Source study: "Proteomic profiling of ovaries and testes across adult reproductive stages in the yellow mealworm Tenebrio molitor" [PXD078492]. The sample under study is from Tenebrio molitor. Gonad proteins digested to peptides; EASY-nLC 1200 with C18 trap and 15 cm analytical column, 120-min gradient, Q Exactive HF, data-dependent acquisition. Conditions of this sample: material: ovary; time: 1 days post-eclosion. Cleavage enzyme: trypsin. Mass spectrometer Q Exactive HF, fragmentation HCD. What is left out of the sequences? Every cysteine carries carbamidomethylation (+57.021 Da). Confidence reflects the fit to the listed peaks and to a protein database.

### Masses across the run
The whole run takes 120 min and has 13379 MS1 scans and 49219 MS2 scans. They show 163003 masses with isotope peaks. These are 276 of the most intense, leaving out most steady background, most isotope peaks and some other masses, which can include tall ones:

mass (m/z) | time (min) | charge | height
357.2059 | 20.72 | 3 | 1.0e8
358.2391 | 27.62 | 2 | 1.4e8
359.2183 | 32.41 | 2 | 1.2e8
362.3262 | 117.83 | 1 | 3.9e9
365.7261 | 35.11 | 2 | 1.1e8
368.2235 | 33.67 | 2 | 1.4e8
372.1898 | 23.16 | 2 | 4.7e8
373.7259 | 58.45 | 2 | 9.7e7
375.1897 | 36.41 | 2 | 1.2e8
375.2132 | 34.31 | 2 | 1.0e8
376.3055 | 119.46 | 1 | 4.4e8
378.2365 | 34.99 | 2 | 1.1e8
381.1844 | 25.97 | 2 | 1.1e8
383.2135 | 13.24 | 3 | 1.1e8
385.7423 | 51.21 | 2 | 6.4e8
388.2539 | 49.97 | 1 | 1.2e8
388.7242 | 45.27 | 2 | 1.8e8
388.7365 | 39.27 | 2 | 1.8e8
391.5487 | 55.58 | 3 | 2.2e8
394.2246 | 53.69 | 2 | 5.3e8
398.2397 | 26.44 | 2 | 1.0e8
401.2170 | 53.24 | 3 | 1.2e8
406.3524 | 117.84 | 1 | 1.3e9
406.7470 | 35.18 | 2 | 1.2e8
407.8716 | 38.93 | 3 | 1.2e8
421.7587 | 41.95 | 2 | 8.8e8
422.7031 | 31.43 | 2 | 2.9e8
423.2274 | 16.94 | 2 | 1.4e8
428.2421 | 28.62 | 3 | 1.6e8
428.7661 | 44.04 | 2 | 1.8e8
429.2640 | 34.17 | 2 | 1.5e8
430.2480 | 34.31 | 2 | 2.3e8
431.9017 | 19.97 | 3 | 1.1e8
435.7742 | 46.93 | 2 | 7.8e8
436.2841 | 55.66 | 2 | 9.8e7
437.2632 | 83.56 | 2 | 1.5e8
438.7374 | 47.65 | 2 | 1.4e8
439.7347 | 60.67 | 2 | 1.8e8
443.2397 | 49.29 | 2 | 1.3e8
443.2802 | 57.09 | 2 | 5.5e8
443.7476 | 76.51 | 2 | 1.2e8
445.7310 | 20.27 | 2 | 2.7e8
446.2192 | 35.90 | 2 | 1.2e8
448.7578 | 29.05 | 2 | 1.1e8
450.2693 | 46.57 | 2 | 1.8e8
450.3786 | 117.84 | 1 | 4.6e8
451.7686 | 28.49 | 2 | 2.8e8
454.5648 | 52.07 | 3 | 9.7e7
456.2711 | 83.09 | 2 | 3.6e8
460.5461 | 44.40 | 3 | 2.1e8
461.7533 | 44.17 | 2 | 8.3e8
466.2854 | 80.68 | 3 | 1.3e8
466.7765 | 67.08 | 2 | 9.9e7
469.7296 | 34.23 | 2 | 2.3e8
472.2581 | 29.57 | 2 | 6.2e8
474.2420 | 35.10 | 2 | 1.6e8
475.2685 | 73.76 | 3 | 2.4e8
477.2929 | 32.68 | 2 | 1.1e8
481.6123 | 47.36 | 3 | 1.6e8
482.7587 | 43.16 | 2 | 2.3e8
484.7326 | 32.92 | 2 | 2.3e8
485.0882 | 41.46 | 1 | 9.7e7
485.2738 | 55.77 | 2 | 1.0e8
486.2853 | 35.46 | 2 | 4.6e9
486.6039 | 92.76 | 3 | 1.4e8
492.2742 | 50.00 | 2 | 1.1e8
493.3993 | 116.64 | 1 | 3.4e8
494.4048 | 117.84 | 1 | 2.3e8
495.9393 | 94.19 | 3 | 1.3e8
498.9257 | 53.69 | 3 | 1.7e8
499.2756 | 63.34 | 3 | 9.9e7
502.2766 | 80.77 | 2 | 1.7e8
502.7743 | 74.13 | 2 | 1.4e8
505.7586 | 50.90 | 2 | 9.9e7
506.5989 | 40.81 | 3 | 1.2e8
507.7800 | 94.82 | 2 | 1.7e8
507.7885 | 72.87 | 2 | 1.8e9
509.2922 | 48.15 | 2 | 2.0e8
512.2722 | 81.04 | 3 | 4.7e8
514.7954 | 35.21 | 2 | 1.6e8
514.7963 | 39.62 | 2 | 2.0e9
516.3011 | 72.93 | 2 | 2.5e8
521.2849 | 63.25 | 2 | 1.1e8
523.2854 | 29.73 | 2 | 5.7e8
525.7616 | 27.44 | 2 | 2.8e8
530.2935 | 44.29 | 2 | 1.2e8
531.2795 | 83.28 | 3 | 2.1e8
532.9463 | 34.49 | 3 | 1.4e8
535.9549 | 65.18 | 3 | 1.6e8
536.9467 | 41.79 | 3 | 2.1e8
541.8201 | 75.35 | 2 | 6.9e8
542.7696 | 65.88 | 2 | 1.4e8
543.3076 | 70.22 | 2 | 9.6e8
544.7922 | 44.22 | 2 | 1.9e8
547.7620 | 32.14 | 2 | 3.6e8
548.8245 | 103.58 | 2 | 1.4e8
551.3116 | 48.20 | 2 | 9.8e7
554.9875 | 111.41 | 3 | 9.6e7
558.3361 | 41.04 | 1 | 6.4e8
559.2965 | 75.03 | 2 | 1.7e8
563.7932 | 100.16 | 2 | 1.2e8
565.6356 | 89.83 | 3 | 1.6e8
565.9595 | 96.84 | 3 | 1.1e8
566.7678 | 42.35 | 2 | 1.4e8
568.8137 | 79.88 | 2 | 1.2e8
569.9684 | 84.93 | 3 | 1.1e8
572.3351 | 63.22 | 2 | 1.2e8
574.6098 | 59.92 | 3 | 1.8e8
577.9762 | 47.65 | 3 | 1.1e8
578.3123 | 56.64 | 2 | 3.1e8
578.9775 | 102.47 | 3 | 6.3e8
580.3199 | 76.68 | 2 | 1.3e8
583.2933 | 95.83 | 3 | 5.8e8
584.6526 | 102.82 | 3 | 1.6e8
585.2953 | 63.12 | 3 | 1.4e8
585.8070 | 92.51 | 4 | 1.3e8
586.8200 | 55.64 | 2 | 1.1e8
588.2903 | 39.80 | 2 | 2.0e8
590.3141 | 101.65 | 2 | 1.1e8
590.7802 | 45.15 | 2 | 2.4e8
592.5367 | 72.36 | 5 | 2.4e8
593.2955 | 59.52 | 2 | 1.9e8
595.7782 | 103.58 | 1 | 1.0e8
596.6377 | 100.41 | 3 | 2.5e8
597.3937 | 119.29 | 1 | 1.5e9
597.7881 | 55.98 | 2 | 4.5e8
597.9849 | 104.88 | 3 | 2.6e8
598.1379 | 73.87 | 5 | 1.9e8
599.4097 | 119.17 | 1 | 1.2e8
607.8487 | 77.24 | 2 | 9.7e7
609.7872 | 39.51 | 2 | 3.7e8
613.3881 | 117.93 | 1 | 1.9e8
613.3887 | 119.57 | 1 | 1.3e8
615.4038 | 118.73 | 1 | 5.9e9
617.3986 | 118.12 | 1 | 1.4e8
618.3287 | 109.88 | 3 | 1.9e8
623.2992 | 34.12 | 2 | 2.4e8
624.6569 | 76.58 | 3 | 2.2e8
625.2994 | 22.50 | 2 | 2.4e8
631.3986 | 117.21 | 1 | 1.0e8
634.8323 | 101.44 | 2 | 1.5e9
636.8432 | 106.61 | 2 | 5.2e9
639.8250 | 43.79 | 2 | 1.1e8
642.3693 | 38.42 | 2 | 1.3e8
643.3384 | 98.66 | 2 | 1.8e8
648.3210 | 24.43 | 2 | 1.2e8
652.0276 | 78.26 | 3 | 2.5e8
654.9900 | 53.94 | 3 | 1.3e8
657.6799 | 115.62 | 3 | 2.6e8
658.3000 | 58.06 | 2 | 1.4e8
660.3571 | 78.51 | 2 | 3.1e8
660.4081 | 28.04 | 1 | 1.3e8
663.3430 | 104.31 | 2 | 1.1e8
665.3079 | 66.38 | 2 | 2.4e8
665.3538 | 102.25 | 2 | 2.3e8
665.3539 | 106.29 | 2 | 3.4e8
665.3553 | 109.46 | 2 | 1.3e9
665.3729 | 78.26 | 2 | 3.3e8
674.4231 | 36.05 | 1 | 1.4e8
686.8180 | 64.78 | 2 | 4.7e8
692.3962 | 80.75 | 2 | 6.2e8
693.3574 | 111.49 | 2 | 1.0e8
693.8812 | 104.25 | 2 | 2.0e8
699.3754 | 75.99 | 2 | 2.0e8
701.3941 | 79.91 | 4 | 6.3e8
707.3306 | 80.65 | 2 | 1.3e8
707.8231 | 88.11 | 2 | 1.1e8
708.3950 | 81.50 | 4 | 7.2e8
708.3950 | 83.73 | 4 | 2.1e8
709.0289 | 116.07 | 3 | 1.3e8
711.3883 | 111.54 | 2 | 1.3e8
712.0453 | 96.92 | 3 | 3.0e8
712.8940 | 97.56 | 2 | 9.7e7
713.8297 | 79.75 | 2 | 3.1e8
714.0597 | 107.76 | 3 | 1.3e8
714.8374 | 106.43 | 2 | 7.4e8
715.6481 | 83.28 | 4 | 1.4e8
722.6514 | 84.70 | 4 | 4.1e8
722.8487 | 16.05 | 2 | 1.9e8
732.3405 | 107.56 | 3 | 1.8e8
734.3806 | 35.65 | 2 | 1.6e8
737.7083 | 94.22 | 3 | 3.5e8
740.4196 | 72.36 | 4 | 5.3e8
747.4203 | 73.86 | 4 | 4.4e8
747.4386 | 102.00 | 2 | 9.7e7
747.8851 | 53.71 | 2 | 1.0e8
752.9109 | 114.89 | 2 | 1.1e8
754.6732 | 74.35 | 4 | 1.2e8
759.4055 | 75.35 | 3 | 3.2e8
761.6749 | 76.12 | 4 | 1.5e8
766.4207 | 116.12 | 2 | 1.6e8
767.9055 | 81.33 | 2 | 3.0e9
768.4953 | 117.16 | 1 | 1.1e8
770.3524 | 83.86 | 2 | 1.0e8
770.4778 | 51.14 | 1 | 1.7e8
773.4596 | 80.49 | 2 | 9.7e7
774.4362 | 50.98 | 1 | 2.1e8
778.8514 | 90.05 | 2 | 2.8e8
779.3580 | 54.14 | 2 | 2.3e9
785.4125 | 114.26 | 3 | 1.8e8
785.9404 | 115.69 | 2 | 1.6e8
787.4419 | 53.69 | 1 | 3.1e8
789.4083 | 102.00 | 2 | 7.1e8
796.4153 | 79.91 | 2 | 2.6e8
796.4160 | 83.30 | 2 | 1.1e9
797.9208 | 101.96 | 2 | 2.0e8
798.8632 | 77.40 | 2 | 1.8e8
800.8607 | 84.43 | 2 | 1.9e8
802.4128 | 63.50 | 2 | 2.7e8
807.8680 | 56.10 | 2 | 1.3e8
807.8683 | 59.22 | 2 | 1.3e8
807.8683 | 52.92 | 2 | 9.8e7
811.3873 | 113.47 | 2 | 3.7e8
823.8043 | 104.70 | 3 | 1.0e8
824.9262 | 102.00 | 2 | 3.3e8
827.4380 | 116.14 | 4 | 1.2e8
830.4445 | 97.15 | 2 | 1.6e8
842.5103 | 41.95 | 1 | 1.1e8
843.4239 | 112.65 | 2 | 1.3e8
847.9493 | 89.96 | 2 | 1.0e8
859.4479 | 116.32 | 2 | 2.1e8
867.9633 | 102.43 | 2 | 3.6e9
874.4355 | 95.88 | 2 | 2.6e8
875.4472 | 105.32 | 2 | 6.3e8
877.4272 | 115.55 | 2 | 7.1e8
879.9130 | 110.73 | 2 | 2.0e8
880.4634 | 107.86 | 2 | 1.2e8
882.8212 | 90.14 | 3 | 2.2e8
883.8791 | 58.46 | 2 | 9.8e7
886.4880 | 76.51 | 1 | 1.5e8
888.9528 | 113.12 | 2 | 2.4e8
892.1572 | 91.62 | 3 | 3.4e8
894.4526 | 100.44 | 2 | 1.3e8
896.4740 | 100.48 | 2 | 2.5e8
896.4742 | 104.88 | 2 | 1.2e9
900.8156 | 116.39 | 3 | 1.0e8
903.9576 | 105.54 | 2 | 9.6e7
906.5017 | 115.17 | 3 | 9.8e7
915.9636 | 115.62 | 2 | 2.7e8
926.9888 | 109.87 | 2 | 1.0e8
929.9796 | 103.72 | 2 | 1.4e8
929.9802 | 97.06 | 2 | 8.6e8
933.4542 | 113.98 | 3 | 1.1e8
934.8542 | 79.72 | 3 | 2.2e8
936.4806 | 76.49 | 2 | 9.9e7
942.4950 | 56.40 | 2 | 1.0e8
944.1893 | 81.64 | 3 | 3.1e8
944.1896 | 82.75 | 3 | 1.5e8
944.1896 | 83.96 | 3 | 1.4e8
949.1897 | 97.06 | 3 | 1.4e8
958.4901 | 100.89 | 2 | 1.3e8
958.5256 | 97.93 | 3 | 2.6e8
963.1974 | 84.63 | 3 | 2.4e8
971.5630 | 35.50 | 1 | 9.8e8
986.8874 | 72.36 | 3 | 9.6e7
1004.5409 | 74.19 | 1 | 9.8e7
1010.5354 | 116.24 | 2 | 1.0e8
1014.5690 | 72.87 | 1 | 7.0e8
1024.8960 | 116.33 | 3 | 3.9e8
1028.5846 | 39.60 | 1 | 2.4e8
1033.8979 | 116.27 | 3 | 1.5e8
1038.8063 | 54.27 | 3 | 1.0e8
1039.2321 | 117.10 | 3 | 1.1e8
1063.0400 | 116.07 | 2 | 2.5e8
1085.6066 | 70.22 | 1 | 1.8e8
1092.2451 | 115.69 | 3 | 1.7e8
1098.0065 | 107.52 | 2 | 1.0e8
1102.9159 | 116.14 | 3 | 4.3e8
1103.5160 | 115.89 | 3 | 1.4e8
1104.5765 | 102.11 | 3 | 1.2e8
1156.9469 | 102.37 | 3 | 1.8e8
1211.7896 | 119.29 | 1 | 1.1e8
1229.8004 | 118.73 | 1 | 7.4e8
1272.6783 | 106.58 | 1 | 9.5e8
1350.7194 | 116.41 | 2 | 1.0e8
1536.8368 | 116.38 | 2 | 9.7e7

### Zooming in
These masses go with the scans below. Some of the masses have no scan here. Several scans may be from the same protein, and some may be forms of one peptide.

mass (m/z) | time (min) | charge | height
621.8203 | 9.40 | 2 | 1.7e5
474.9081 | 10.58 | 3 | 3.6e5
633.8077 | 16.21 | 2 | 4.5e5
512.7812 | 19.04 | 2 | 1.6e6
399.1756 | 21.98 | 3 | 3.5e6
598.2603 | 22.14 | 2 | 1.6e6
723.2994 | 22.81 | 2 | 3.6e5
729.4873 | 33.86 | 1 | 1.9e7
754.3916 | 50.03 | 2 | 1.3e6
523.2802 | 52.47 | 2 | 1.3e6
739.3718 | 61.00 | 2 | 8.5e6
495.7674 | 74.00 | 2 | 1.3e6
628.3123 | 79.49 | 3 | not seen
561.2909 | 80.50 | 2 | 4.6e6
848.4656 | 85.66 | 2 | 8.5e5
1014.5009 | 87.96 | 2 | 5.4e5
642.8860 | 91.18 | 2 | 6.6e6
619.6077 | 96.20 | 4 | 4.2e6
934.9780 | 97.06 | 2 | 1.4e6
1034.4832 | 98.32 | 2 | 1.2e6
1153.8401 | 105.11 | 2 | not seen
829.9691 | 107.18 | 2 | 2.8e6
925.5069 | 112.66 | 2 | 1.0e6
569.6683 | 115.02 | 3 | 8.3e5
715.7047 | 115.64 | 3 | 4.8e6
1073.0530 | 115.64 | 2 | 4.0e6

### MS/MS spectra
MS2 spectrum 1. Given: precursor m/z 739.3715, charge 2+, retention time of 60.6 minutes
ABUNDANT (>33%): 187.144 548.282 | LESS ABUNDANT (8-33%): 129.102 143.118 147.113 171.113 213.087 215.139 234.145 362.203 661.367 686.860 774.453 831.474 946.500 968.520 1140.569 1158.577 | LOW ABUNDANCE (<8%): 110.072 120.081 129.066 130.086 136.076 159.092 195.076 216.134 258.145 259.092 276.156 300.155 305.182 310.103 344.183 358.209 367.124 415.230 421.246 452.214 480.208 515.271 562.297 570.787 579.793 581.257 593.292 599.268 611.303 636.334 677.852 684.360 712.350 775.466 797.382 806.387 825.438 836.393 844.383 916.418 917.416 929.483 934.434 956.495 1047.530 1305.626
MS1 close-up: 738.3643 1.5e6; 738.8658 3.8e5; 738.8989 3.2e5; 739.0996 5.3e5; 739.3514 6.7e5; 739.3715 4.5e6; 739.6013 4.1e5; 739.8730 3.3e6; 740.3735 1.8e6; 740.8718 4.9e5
Rank 1: AVEEIQNEFGPNK isolated at M+3
Posterior probability: 75%
Runners-up: another sequence or form, 25%
What each peak is: imm(F) at 120.081; y1-18 at 129.102; y1-17 at 130.086; a2 at 143.118; y1 at 147.113; b2 at 171.113; b3 at 300.155; y3 at 358.209; y4 at 415.230; y5 at 562.297; y8-17 at 916.418; y8-17 13C at 917.416

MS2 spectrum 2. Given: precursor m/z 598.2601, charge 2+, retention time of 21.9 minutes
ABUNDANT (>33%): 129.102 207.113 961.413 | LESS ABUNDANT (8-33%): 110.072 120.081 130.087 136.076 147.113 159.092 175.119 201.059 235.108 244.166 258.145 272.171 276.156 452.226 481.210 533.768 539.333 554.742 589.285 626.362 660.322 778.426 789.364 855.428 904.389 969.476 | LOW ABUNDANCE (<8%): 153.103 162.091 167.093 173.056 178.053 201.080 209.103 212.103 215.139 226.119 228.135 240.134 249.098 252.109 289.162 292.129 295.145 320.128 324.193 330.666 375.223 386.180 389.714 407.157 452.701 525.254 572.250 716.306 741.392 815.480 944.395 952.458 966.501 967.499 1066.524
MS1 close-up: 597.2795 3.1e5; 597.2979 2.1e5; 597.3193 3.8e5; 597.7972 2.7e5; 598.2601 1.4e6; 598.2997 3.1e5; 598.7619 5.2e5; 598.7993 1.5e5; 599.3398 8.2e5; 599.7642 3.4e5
Rank 1: SFGDEAHYNR
Posterior probability: 99%
Runners-up: none in contention
What each peak is: imm(H) at 110.072; imm(F) at 120.081; imm(Y) at 136.076; internal GD at 173.056; y1 at 175.119; a2 at 207.113; internal AH at 209.103; b2 at 235.108; y2 at 289.162; b3 at 292.129; y5^2 at 330.666; y6-18^2 at 386.180; b4 at 407.157; y3 at 452.226; y7^2 at 452.701; y8^2 at 481.210; y9^2 at 554.742; y4 at 589.285; y5 at 660.322; y6 at 789.364; y7 at 904.389; y8-17 at 944.395; y8 at 961.413

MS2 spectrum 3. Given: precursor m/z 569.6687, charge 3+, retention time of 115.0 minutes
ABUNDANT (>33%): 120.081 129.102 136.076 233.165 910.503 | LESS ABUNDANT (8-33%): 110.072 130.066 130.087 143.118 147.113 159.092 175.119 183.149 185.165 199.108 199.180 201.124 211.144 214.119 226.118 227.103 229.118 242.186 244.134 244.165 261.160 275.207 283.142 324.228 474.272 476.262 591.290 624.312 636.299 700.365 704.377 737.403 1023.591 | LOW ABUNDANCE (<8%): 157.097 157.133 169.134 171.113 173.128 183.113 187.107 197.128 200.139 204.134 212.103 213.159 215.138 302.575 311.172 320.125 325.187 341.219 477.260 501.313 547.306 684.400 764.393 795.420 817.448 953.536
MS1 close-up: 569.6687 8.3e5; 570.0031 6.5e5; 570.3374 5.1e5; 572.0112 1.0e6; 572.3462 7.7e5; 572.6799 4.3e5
Rank 1: FIVNPLLPLYFDKK
Posterior probability: 99%
Runners-up: none in contention
What each peak is: imm(F) at 120.081; y1-18 at 129.102; y1-17 at 130.087; imm(Y) at 136.076; y1 at 147.113; y3-17^2 at 187.107; a2 at 233.165; b2 at 261.160; y2 at 275.207; internal VNP at 311.172; internal PLL at 324.228; internal NPL at 325.187; b4 at 474.272; internal PLYFD at 636.299; y5 at 700.365; internal PLYFDK at 764.393; y7 at 910.503; y8 at 1023.591

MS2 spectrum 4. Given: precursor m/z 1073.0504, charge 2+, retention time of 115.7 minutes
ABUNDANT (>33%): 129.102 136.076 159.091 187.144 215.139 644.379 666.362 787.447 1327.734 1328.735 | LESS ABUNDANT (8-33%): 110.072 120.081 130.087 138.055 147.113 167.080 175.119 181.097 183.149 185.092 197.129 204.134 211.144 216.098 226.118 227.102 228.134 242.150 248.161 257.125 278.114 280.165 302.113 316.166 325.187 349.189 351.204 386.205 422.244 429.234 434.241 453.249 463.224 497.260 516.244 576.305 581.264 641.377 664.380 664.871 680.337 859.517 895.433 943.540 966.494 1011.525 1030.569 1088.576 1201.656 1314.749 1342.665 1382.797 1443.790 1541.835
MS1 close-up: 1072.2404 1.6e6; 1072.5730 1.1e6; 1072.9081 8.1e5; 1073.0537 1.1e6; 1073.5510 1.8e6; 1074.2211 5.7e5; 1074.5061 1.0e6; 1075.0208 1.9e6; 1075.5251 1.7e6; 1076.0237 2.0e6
Rank 1: VFDTLVQYQANTVPFAFGK
Posterior probability: 99%
Runners-up: none in contention
What each peak is: imm(F) at 120.081; y1-18 at 129.102; y1-17 at 130.087; imm(Y) at 136.076; y1 at 147.113; y2 at 204.134; internal PFA at 316.166; y3 at 351.204; internal ANTV at 386.205; y4 at 422.244; internal DTLV at 429.234; b4 at 463.224; b5 at 576.305; y6 at 666.362; b8 at 966.494; y12 at 1342.665

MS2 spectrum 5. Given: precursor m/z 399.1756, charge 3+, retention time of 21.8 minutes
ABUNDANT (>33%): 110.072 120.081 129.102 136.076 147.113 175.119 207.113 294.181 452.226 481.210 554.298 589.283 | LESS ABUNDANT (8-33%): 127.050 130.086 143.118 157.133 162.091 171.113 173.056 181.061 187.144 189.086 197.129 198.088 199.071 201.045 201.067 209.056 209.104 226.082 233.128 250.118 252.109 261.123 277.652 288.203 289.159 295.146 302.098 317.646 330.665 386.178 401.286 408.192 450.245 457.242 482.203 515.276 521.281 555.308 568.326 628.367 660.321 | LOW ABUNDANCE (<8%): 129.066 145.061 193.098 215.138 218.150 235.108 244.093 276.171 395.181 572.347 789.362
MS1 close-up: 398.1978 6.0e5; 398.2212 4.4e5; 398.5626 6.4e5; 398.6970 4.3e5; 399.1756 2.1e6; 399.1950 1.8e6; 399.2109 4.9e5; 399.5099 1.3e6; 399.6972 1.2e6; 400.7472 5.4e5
The same neutral mass as scan 2, at another charge and at about the same time. Recurring here: that scan's y1, y2, y3, y4, y5, y5^2, y6 and y8^2.
Rank 1: SFGDEAHYNR
Posterior probability: 99%
Runners-up: none in contention
What each peak is: imm(H) at 110.072; imm(F) at 120.081; imm(Y) at 136.076; y1 at 175.119; a2 at 207.113; b2 at 235.108; y2 at 289.159; y4^2 at 295.146; internal GDE at 302.098; y5^2 at 330.665; y6-18^2 at 386.178; y6^2 at 395.181; y3 at 452.226; y8^2 at 481.210; y4 at 589.283; y5 at 660.321; y6 at 789.362

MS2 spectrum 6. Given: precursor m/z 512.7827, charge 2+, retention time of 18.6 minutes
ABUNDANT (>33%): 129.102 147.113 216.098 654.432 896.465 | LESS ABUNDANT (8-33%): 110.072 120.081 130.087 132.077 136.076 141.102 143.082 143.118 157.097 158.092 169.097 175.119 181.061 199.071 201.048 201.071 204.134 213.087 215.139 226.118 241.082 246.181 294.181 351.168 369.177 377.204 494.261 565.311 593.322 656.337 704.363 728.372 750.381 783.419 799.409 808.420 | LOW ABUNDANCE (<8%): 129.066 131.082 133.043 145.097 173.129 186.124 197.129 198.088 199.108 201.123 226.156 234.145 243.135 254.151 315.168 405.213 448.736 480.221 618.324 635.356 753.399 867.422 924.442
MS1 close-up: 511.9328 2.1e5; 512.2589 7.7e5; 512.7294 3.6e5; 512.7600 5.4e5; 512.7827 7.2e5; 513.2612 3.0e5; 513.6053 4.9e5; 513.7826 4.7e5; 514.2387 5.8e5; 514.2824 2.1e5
Rank 1: KPAYYLNR
Posterior probability: 99%
Runners-up: none in contention
What each peak is: imm(Y) at 136.076; y1-17 at 158.092; y1 at 175.119; b2 at 226.156; y7^2 at 448.736; y4 at 565.311; y5 at 728.372; y6 at 799.409; y7 at 896.465

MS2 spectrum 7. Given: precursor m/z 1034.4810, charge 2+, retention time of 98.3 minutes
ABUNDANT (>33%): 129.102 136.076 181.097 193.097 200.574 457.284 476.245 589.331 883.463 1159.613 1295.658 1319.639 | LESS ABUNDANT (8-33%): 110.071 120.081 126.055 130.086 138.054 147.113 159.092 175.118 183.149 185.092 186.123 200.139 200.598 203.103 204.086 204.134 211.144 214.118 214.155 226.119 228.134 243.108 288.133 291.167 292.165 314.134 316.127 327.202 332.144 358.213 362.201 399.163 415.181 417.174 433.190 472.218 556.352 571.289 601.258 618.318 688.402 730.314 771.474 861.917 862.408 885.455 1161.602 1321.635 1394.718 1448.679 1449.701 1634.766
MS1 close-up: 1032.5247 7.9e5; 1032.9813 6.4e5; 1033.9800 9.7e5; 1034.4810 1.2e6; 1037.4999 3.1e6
Rank 1: TTETWECPTCLVINASGK isolated at M+1
Posterior probability: 99%
Runners-up: none in contention
What each peak is: y1-18 at 129.102; y1-17 at 130.086; y1 at 147.113; imm(W) at 159.092; b2-18 at 185.092; y2-18 at 186.123; b2 at 203.103; y2 at 204.134; y3 at 291.167; b3-18 at 314.134; internal VIN at 327.202; b3 at 332.144; y4 at 362.201; internal ETW-18 at 399.163; b4-18 at 415.181; internal ETW at 417.174; b4 at 433.190; internal PTCL at 472.218; y5 at 476.245; internal PTCLV at 571.289; y6 at 589.331; b5-18 at 601.258; y7 at 688.402; b6-18 at 730.314; y11 at 1159.613; y12 at 1319.639; y13 at 1448.679; y14 at 1634.766

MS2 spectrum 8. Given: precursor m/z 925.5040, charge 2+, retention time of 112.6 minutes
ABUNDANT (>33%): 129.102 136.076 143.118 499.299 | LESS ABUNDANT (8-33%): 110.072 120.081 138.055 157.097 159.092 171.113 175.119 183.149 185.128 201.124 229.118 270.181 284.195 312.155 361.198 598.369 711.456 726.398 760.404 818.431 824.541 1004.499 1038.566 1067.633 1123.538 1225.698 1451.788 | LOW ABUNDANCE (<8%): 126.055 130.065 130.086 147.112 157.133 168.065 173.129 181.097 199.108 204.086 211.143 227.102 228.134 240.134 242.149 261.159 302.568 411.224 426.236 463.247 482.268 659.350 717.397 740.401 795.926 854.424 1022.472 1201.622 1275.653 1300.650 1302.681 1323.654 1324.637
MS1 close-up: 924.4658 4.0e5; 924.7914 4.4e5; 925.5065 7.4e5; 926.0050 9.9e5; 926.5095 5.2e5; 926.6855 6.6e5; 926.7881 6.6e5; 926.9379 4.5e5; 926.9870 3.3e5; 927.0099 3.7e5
Rank 1: GILDPEGTNELLVPLNR
Posterior probability: 99%
Runners-up: none in contention
What each peak is: a2 at 143.118; b2 at 171.113; y1 at 175.119; b3 at 284.195; y4-17 at 482.268; y4 at 499.299; y5 at 598.369; y6 at 711.456; y13-18^2 at 717.397; y13^2 at 726.398; y7 at 824.541; y9 at 1067.633; y11 at 1225.698; y13 at 1451.788

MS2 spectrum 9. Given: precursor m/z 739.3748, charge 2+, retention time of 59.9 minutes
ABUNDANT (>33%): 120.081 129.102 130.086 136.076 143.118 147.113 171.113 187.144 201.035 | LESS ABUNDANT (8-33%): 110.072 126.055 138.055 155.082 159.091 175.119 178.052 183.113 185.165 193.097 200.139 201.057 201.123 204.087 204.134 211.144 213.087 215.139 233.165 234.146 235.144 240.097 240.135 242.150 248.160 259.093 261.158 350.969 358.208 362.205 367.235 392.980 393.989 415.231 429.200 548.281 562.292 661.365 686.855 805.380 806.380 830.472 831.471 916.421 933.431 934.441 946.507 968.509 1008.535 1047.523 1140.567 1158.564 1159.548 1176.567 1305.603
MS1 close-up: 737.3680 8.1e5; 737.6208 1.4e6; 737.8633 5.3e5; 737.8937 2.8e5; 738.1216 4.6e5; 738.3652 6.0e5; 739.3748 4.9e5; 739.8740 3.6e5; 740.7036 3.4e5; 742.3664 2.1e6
Rank 1: AVEEIQ(deam)NEFGPNK isolated at M+2
Posterior probability: 60%
Runners-up: AVEEIQN(deam)EFGPNK isolated at M+2, 25%; another sequence or form, 15%
What each peak is, assuming the first: imm(F) at 120.081; y1-18 at 129.102; y1-17 at 130.086; a2 at 143.118; y1 at 147.113; b2 at 171.113; y2 at 261.158; y3 at 358.208; y4 at 415.231; b4 at 429.200; y5 at 562.292; y7 at 805.380; y7 13C at 806.380; y8-18 at 916.421; y8 at 934.441; y9 at 1047.523; y10-18 at 1158.564; y10-17 at 1159.548; y10 at 1176.567; y11 at 1305.603

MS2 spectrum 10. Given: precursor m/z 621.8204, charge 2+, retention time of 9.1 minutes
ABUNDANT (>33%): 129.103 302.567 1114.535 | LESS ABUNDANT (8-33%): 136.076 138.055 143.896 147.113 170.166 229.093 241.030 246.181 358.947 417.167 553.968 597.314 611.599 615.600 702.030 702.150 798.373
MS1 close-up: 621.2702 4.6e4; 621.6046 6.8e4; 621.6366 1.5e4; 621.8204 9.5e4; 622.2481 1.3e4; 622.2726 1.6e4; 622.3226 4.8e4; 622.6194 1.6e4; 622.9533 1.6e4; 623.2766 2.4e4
Rank 1: not identified

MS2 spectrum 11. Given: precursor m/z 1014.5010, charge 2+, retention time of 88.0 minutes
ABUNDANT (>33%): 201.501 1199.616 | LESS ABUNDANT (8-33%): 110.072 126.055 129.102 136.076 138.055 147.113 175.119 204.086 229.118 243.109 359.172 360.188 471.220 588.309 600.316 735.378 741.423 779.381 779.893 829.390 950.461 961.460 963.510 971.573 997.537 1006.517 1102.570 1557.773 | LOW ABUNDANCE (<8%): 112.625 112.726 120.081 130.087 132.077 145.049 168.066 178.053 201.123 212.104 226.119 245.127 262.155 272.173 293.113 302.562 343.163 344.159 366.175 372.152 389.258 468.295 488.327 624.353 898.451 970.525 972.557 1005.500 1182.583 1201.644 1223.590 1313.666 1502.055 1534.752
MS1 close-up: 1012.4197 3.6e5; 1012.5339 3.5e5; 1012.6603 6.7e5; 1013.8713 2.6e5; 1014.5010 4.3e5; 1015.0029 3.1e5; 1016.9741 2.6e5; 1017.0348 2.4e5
Rank 1: VENQPFNPPGNVFGAGGAGAK
Posterior probability: 99%
Runners-up: none in contention
What each peak is: imm(F) at 120.081; y1-18 at 129.102; y1-17 at 130.087; y1 at 147.113; a2 at 201.123; b2 at 229.118; internal GAGG at 243.109; b3 at 343.163; internal PFN at 359.172; internal NPPG at 366.175; internal ENQ at 372.152; b4 at 471.220; y8 at 588.309; y14^2 at 600.316; y9 at 735.378; y17^2 at 779.381; b7 at 829.390; y12 at 1005.500; y13 at 1102.570; y14-17 at 1182.583; y14 at 1199.616; y15 at 1313.666; y17 at 1557.773

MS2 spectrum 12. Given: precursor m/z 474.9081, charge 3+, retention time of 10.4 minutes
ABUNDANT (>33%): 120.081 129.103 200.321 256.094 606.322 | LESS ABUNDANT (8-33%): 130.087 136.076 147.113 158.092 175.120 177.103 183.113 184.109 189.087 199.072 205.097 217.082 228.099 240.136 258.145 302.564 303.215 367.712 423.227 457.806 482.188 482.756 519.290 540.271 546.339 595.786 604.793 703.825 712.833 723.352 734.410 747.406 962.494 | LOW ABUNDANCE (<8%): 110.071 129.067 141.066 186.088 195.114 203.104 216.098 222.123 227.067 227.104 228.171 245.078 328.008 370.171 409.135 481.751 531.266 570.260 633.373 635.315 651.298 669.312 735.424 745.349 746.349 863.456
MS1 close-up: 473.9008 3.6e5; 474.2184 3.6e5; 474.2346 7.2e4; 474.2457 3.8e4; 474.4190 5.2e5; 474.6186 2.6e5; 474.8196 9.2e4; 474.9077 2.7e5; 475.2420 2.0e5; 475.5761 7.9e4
Rank 1: FGANASQNSGSVKR
Posterior probability: 90%
Runners-up: none in contention
What each peak is: imm(F) at 120.081; y1-17 at 158.092; y1 at 175.120; a2 at 177.103; b2 at 205.097; y2 at 303.215; y9^2 at 481.751; y5 at 546.339; y6 at 633.373; y7 at 747.406; y9 at 962.494

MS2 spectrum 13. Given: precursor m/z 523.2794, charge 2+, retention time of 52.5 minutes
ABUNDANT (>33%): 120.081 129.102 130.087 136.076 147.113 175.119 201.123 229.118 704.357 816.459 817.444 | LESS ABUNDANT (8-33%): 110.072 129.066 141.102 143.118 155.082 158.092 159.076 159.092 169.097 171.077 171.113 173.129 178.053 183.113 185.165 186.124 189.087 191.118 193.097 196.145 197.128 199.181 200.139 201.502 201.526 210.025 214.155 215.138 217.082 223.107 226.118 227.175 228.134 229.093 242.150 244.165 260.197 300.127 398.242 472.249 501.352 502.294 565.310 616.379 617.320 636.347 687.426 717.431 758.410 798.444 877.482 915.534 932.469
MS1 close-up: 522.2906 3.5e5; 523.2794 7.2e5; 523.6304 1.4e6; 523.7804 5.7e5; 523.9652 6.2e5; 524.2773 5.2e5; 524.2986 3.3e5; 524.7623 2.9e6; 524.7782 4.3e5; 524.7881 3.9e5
Rank 1: LDLSDNQLK
Posterior probability: 99%
Runners-up: none in contention
What each peak is: y1-18 at 129.102; y1-17 at 130.087; y1 at 147.113; a2 at 201.123; b2 at 229.118; y2 at 260.197; y4 at 502.294; y5 at 617.320; y6 at 704.357; y7 at 817.444; y8 at 932.469

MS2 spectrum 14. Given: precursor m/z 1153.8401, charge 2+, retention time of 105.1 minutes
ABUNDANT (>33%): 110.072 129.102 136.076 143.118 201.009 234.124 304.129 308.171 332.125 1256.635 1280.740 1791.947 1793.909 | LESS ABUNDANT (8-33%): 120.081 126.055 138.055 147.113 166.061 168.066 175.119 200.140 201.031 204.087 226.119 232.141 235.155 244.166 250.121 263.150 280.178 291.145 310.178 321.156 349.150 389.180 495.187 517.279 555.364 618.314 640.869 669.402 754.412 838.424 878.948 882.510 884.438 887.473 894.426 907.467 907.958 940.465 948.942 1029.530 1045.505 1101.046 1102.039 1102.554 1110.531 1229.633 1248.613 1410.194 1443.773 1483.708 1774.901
Rank 1: none found

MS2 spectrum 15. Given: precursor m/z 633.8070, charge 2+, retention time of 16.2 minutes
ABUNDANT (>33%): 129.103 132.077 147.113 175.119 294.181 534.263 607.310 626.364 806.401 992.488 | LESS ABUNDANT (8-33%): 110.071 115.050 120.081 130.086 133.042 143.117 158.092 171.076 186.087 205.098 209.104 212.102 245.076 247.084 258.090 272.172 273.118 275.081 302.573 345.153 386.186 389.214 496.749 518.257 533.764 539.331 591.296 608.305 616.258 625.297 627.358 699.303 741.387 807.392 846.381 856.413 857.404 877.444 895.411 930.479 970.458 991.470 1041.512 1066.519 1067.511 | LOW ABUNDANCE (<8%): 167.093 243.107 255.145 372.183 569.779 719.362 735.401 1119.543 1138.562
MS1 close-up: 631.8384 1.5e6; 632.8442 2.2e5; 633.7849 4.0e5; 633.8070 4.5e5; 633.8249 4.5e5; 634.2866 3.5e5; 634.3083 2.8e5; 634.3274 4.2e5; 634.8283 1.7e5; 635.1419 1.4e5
Relative to scan 12, the neutral mass is about 156.10 Da lighter. Shared peaks include that scan's b2. Shifted by that mass: that scan's y2 to 147.113 (y1 here), y9 to 806.401 (y8 here).
Rank 1: FGANASQNSGSVK
Posterior probability: 99%
Runners-up: none in contention
What each peak is: imm(F) at 120.081; y1-18 at 129.103; y1-17 at 130.086; y1 at 147.113; b2 at 205.098; p-17^2 at 625.297; y7 at 719.362; y8 at 806.401; y9 at 877.444; y12 at 1119.543

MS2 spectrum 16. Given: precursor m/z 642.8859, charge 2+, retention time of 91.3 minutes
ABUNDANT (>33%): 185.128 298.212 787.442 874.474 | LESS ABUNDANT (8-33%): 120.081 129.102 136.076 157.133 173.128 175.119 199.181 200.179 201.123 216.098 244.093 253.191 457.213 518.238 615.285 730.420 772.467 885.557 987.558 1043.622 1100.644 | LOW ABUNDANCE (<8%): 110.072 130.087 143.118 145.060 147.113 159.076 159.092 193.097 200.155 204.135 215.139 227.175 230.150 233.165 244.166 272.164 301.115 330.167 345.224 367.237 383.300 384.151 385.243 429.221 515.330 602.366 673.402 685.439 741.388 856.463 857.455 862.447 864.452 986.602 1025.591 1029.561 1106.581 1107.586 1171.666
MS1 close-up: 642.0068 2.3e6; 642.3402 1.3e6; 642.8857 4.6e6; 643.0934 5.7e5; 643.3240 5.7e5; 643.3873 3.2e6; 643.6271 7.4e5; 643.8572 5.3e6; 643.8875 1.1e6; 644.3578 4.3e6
Rank 1: IALISGGASGIGLR
Posterior probability: 99%
Runners-up: none in contention
What each peak is: internal SG at 145.060; a2 at 157.133; internal AS at 159.076; internal IS-28 at 173.128; y1 at 175.119; b2 at 185.128; internal LI-28 at 199.181; internal IS at 201.123; internal GAS at 216.098; internal LI at 227.175; b3 at 298.212; y3 at 345.224; internal ALIS at 385.243; y5 at 515.330; y6 at 602.366; y7 at 673.402; y8 at 730.420; y9 at 787.442; y10-18 at 856.463; y10-17 at 857.455; y10 at 874.474; y11 at 987.558; y12 at 1100.644

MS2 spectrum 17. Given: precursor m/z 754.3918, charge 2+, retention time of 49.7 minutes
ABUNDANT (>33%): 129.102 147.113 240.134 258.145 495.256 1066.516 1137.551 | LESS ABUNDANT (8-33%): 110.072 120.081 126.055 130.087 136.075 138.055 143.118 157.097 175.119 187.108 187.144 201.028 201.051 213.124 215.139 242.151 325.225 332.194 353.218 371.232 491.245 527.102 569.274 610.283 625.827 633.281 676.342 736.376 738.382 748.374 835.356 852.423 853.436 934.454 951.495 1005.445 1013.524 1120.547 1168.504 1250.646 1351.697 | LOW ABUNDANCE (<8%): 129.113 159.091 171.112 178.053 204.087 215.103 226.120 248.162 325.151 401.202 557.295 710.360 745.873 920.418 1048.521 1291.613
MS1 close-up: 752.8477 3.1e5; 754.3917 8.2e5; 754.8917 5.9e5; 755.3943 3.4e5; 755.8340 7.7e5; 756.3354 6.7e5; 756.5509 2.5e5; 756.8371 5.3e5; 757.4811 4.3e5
Rank 1: GVTLADVNKDYGQK
Posterior probability: 99%
Runners-up: none in contention
What each peak is: a2 at 129.102; y1-17 at 130.087; imm(Y) at 136.075; y1 at 147.113; b2 at 157.097; internal DV-28 at 187.108; internal TL-28 at 187.144; internal DV at 215.103; internal TL at 215.139; b3-18 at 240.134; b3 at 258.145; y3 at 332.194; b4-18 at 353.218; b4 at 371.232; internal TLAD at 401.202; y4 at 495.256; b6 at 557.295; y10^2 at 569.274; y5 at 610.283; y11^2 at 625.827; y12^2 at 676.342; y6 at 738.382; p-17^2 at 745.873; y7 at 852.423; y8-17 at 934.454; y8 at 951.495; b10 at 1013.524; y9-18 at 1048.521; y9 at 1066.516; y10 at 1137.551; y11 at 1250.646; y12 at 1351.697

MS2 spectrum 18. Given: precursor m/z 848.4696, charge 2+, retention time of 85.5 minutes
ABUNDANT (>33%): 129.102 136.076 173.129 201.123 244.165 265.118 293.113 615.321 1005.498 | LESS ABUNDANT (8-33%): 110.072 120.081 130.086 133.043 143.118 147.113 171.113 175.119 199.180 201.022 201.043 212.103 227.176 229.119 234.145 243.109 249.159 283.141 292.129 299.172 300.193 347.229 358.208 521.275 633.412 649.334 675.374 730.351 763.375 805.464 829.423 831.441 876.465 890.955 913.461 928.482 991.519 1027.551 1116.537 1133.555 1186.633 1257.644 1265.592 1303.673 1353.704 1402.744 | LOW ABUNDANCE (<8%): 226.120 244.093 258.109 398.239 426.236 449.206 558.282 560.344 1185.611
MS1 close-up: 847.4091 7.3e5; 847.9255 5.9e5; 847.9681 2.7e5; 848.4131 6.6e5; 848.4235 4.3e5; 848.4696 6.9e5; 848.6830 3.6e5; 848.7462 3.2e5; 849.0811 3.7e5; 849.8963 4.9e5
Rank 1: LINPASAVVVDPTNQR isolated at M+2
Posterior probability: 90%
Runners-up: none in contention
What each peak is: y1 at 175.119; a2 at 199.180; b2 at 227.176; y5 at 615.321; y6 at 730.351; y7 at 829.423; y8 at 928.482; y9 at 1027.551; y11 at 1185.611; y13 at 1353.704

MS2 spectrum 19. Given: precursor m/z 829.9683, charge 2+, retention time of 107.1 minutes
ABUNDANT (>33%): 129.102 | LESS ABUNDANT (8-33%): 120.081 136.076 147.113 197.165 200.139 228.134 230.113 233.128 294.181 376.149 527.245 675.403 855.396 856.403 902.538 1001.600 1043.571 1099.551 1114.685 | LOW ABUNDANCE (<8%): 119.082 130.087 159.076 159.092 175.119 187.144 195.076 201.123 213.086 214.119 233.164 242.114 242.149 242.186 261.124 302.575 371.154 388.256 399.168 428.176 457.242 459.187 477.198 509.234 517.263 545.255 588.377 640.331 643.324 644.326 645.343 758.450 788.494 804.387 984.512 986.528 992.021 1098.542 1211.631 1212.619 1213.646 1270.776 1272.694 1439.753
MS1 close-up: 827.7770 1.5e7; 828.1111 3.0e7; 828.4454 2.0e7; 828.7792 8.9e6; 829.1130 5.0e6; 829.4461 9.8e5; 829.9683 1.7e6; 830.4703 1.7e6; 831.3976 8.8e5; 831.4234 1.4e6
Rank 1: TGTEGVIVNISSIAGIK
Posterior probability: 99%
Runners-up: none in contention
What each peak is: y1-18 at 129.102; y1-17 at 130.087; y1 at 147.113; b2 at 159.076; b3-18 at 242.114; internal IAG at 242.149; y2-18 at 242.186; b4-18 at 371.154; y4 at 388.256; b5-18 at 428.176; a6 at 517.263; b6-18 at 527.245; b6 at 545.255; y6 at 588.377; b7-18 at 640.331; y7 at 675.403; y8 at 788.494; y9 at 902.538; y10 at 1001.600; y11 at 1114.685; y13 at 1270.776

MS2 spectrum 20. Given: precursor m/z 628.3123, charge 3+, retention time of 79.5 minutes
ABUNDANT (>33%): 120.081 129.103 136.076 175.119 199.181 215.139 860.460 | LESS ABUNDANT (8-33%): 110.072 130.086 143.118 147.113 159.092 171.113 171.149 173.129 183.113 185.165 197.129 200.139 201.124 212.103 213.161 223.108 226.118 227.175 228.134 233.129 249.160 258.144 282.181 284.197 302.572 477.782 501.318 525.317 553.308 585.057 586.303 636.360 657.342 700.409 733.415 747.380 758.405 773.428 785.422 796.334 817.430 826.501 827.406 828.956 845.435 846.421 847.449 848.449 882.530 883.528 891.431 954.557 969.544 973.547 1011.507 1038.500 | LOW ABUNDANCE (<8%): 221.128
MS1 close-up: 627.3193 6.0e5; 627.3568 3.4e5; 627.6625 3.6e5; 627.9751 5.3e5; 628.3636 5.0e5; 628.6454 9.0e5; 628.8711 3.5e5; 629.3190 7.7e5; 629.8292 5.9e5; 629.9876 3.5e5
Rank 1: RPAFNASTFGSPNFVDR
Posterior probability: 90%
Runners-up: none in contention
What each peak is: imm(F) at 120.081; y1 at 175.119; b5 at 586.303; b6 at 657.342; y6 at 747.380; a8 at 817.430; b8-18 at 827.406; b8 at 845.435; y8 at 891.431; y9 at 1038.500

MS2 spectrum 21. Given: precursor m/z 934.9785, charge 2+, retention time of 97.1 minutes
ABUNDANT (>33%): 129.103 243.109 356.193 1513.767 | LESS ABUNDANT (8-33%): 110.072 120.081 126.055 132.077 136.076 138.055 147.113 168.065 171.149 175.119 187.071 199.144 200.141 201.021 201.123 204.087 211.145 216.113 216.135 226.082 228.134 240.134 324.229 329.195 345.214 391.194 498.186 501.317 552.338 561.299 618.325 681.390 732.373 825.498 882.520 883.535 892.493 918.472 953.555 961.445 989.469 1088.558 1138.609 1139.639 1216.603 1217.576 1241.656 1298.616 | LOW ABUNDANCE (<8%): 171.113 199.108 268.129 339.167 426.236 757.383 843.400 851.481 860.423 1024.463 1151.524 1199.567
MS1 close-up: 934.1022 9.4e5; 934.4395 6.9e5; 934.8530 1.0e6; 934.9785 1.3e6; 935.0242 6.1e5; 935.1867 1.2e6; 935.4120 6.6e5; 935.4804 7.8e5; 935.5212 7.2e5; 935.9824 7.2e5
Rank 1: NQLPTVQVEQWNGLDK
Posterior probability: 98%
Runners-up: none in contention
What each peak is: y1-18 at 129.103; y1 at 147.113; b2-17 at 226.082; b2 at 243.109; b3-17 at 339.167; b3 at 356.193; internal PTVQ at 426.236; y6 at 732.373; y13^2 at 757.383; y7-17 at 843.400; y7 at 860.423; y8 at 989.469; y10-17 at 1199.567; y10 at 1216.603; y13 at 1513.767

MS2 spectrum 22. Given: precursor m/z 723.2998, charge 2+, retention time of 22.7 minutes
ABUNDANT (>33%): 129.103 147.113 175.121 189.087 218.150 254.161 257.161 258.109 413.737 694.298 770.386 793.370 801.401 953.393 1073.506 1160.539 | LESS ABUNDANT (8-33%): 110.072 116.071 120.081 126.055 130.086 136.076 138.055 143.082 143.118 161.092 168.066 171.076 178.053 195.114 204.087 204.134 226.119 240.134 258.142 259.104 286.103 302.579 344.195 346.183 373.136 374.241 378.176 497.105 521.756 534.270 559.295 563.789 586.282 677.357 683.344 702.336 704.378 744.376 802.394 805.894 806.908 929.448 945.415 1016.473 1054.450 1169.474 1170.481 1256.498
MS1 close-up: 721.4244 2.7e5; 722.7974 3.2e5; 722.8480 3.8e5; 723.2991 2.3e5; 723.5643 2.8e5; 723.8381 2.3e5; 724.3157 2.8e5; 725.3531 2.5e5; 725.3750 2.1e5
Rank 1: STSDTCVCCGVAK isolated at M+1
Posterior probability: 99%
Runners-up: none in contention
What each peak is: y1-18 at 129.103; y1-17 at 130.086; y1 at 147.113; a2 at 161.092; b2-18 at 171.076; b2 at 189.087; y2 at 218.150; b3-18 at 258.109; b4-18 at 373.136; y4 at 374.241; y5 at 534.270; y6 at 694.298; y7 at 793.370; y8 at 953.393; y9 at 1054.450; y10 at 1169.474; y10 13C at 1170.481; y11 at 1256.498

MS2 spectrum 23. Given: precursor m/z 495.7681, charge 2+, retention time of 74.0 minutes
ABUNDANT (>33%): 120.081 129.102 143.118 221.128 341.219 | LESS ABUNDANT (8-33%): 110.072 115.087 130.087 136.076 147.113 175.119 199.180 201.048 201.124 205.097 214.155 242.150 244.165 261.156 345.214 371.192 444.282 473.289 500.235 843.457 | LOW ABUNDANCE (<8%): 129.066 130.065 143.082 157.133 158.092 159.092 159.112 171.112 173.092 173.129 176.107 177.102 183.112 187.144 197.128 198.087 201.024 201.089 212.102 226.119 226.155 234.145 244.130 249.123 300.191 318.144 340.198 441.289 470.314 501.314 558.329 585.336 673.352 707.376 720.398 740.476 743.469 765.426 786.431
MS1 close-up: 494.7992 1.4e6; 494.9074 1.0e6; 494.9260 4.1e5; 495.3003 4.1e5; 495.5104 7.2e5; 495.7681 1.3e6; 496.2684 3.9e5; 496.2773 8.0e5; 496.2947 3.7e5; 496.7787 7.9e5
Rank 1: FGLDNPLSK
Posterior probability: 99%
Runners-up: none in contention
What each peak is: imm(F) at 120.081; y1-18 at 129.102; y1-17 at 130.087; y1 at 147.113; a2 at 177.102; b2 at 205.097; y2 at 234.145; y4 at 444.282; y5 at 558.329; y6 at 673.352; y7 at 786.431; y8 at 843.457

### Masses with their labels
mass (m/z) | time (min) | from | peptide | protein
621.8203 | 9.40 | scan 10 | no label | -
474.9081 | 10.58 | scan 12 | FGANASQNSGSVKR | Nuclear pore complex protein Nup153 (A0A8J6H7F2)
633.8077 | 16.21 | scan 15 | FGANASQNSGSVK | Nuclear pore complex protein Nup153 (A0A8J6H7F2)
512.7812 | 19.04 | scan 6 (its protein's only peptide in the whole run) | KPAYYLNR | Calsyntenin C-terminal domain-containing protein (A0A8J6HXU6) (rests on one peptide)
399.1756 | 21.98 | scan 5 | SFGDEAHYNR | 15-hydroxyprostaglandin dehydrogenase [NAD(+)]-like (A0A8J6H7Q9)
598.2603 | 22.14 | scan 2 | SFGDEAHYNR | 15-hydroxyprostaglandin dehydrogenase [NAD(+)]-like (A0A8J6H7Q9)
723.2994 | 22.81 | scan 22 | STSDTCVCCGVAK isolated at M+1 | Nuclear pore complex protein Nup153 (A0A8J6H7F2)
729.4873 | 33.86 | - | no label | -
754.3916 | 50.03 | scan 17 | GVTLADVNKDYGQK | 15-hydroxyprostaglandin dehydrogenase [NAD(+)]-like (A0A8J6H7Q9)
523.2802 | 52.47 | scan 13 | LDLSDNQLK | Leucine-rich repeat protein (A0A8J6H9Y7)
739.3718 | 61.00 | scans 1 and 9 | AVEEIQNEFGPNK isolated at M+3 (uncertain) | 15-hydroxyprostaglandin dehydrogenase [NAD(+)]-like (A0A8J6H7Q9), if the peptide is right
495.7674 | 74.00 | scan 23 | FGLDNPLSK | Nuclear pore complex protein Nup153 (A0A8J6H7F2)
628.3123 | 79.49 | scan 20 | RPAFNASTFGSPNFVDR | Nuclear pore complex protein Nup153 (A0A8J6H7F2)
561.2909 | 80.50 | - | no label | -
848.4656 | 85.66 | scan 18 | LINPASAVVVDPTNQR isolated at M+2 | Uncharacterized protein (A0A8J6L2X0)
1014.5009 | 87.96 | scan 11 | VENQPFNPPGNVFGAGGAGAK | Nuclear pore complex protein Nup153 (A0A8J6H7F2)
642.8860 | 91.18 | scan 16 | IALISGGASGIGLR | 15-hydroxyprostaglandin dehydrogenase [NAD(+)]-like (A0A8J6H7Q9)
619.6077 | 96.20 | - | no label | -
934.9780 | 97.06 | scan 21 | NQLPTVQVEQWNGLDK | Leucine-rich repeat protein (A0A8J6H9Y7)
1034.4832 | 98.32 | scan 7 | TTETWECPTCLVINASGK isolated at M+1 | Nuclear pore complex protein Nup153 (A0A8J6H7F2)
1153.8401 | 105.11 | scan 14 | no label | -
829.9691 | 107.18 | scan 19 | TGTEGVIVNISSIAGIK | 15-hydroxyprostaglandin dehydrogenase [NAD(+)]-like (A0A8J6H7Q9)
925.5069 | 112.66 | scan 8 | GILDPEGTNELLVPLNR | Uncharacterized protein (A0A8J6L2X0)
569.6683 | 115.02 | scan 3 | FIVNPLLPLYFDKK | Uncharacterized protein (A0A8J6L2X0)
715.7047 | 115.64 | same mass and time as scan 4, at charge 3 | VFDTLVQYQANTVPFAFGK | Leucine-rich repeat protein (A0A8J6H9Y7)
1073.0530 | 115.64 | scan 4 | VFDTLVQYQANTVPFAFGK | Leucine-rich repeat protein (A0A8J6H9Y7)

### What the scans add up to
- Scans 2, 5, 9, 16, 17 and 19: 5 peptides of 15-hydroxyprostaglandin dehydrogenase [NAD(+)]-like (GEV33_009224, A0A8J6H7Q9). These scans cover residues 9-22, 34-60, 131-147 and 168-177 of its 265 residues. Scan 1 may belong here too.
- Scans 3, 8 and 18: 3 peptides of Uncharacterized protein (GEV33_013142, A0A8J6L2X0). These scans cover residues 2092-2107, 2521-2537 and 3853-3866 of its 8401 residues.
- Scans 4, 13 and 21: 3 peptides of Leucine-rich repeat protein (GEV33_011979, A0A8J6H9Y7). These scans cover residues 88-106, 188-196 and 265-280 of its 475 residues.
- Scans 7, 11, 12, 15, 20, 22 and 23: 7 peptides of Nuclear pore complex protein Nup153 (GEV33_009421, A0A8J6H7F2). These scans cover residues 9-25, 383-400, 641-653, 778-786, 1019-1032 and 1130-1150 of its 1202 residues.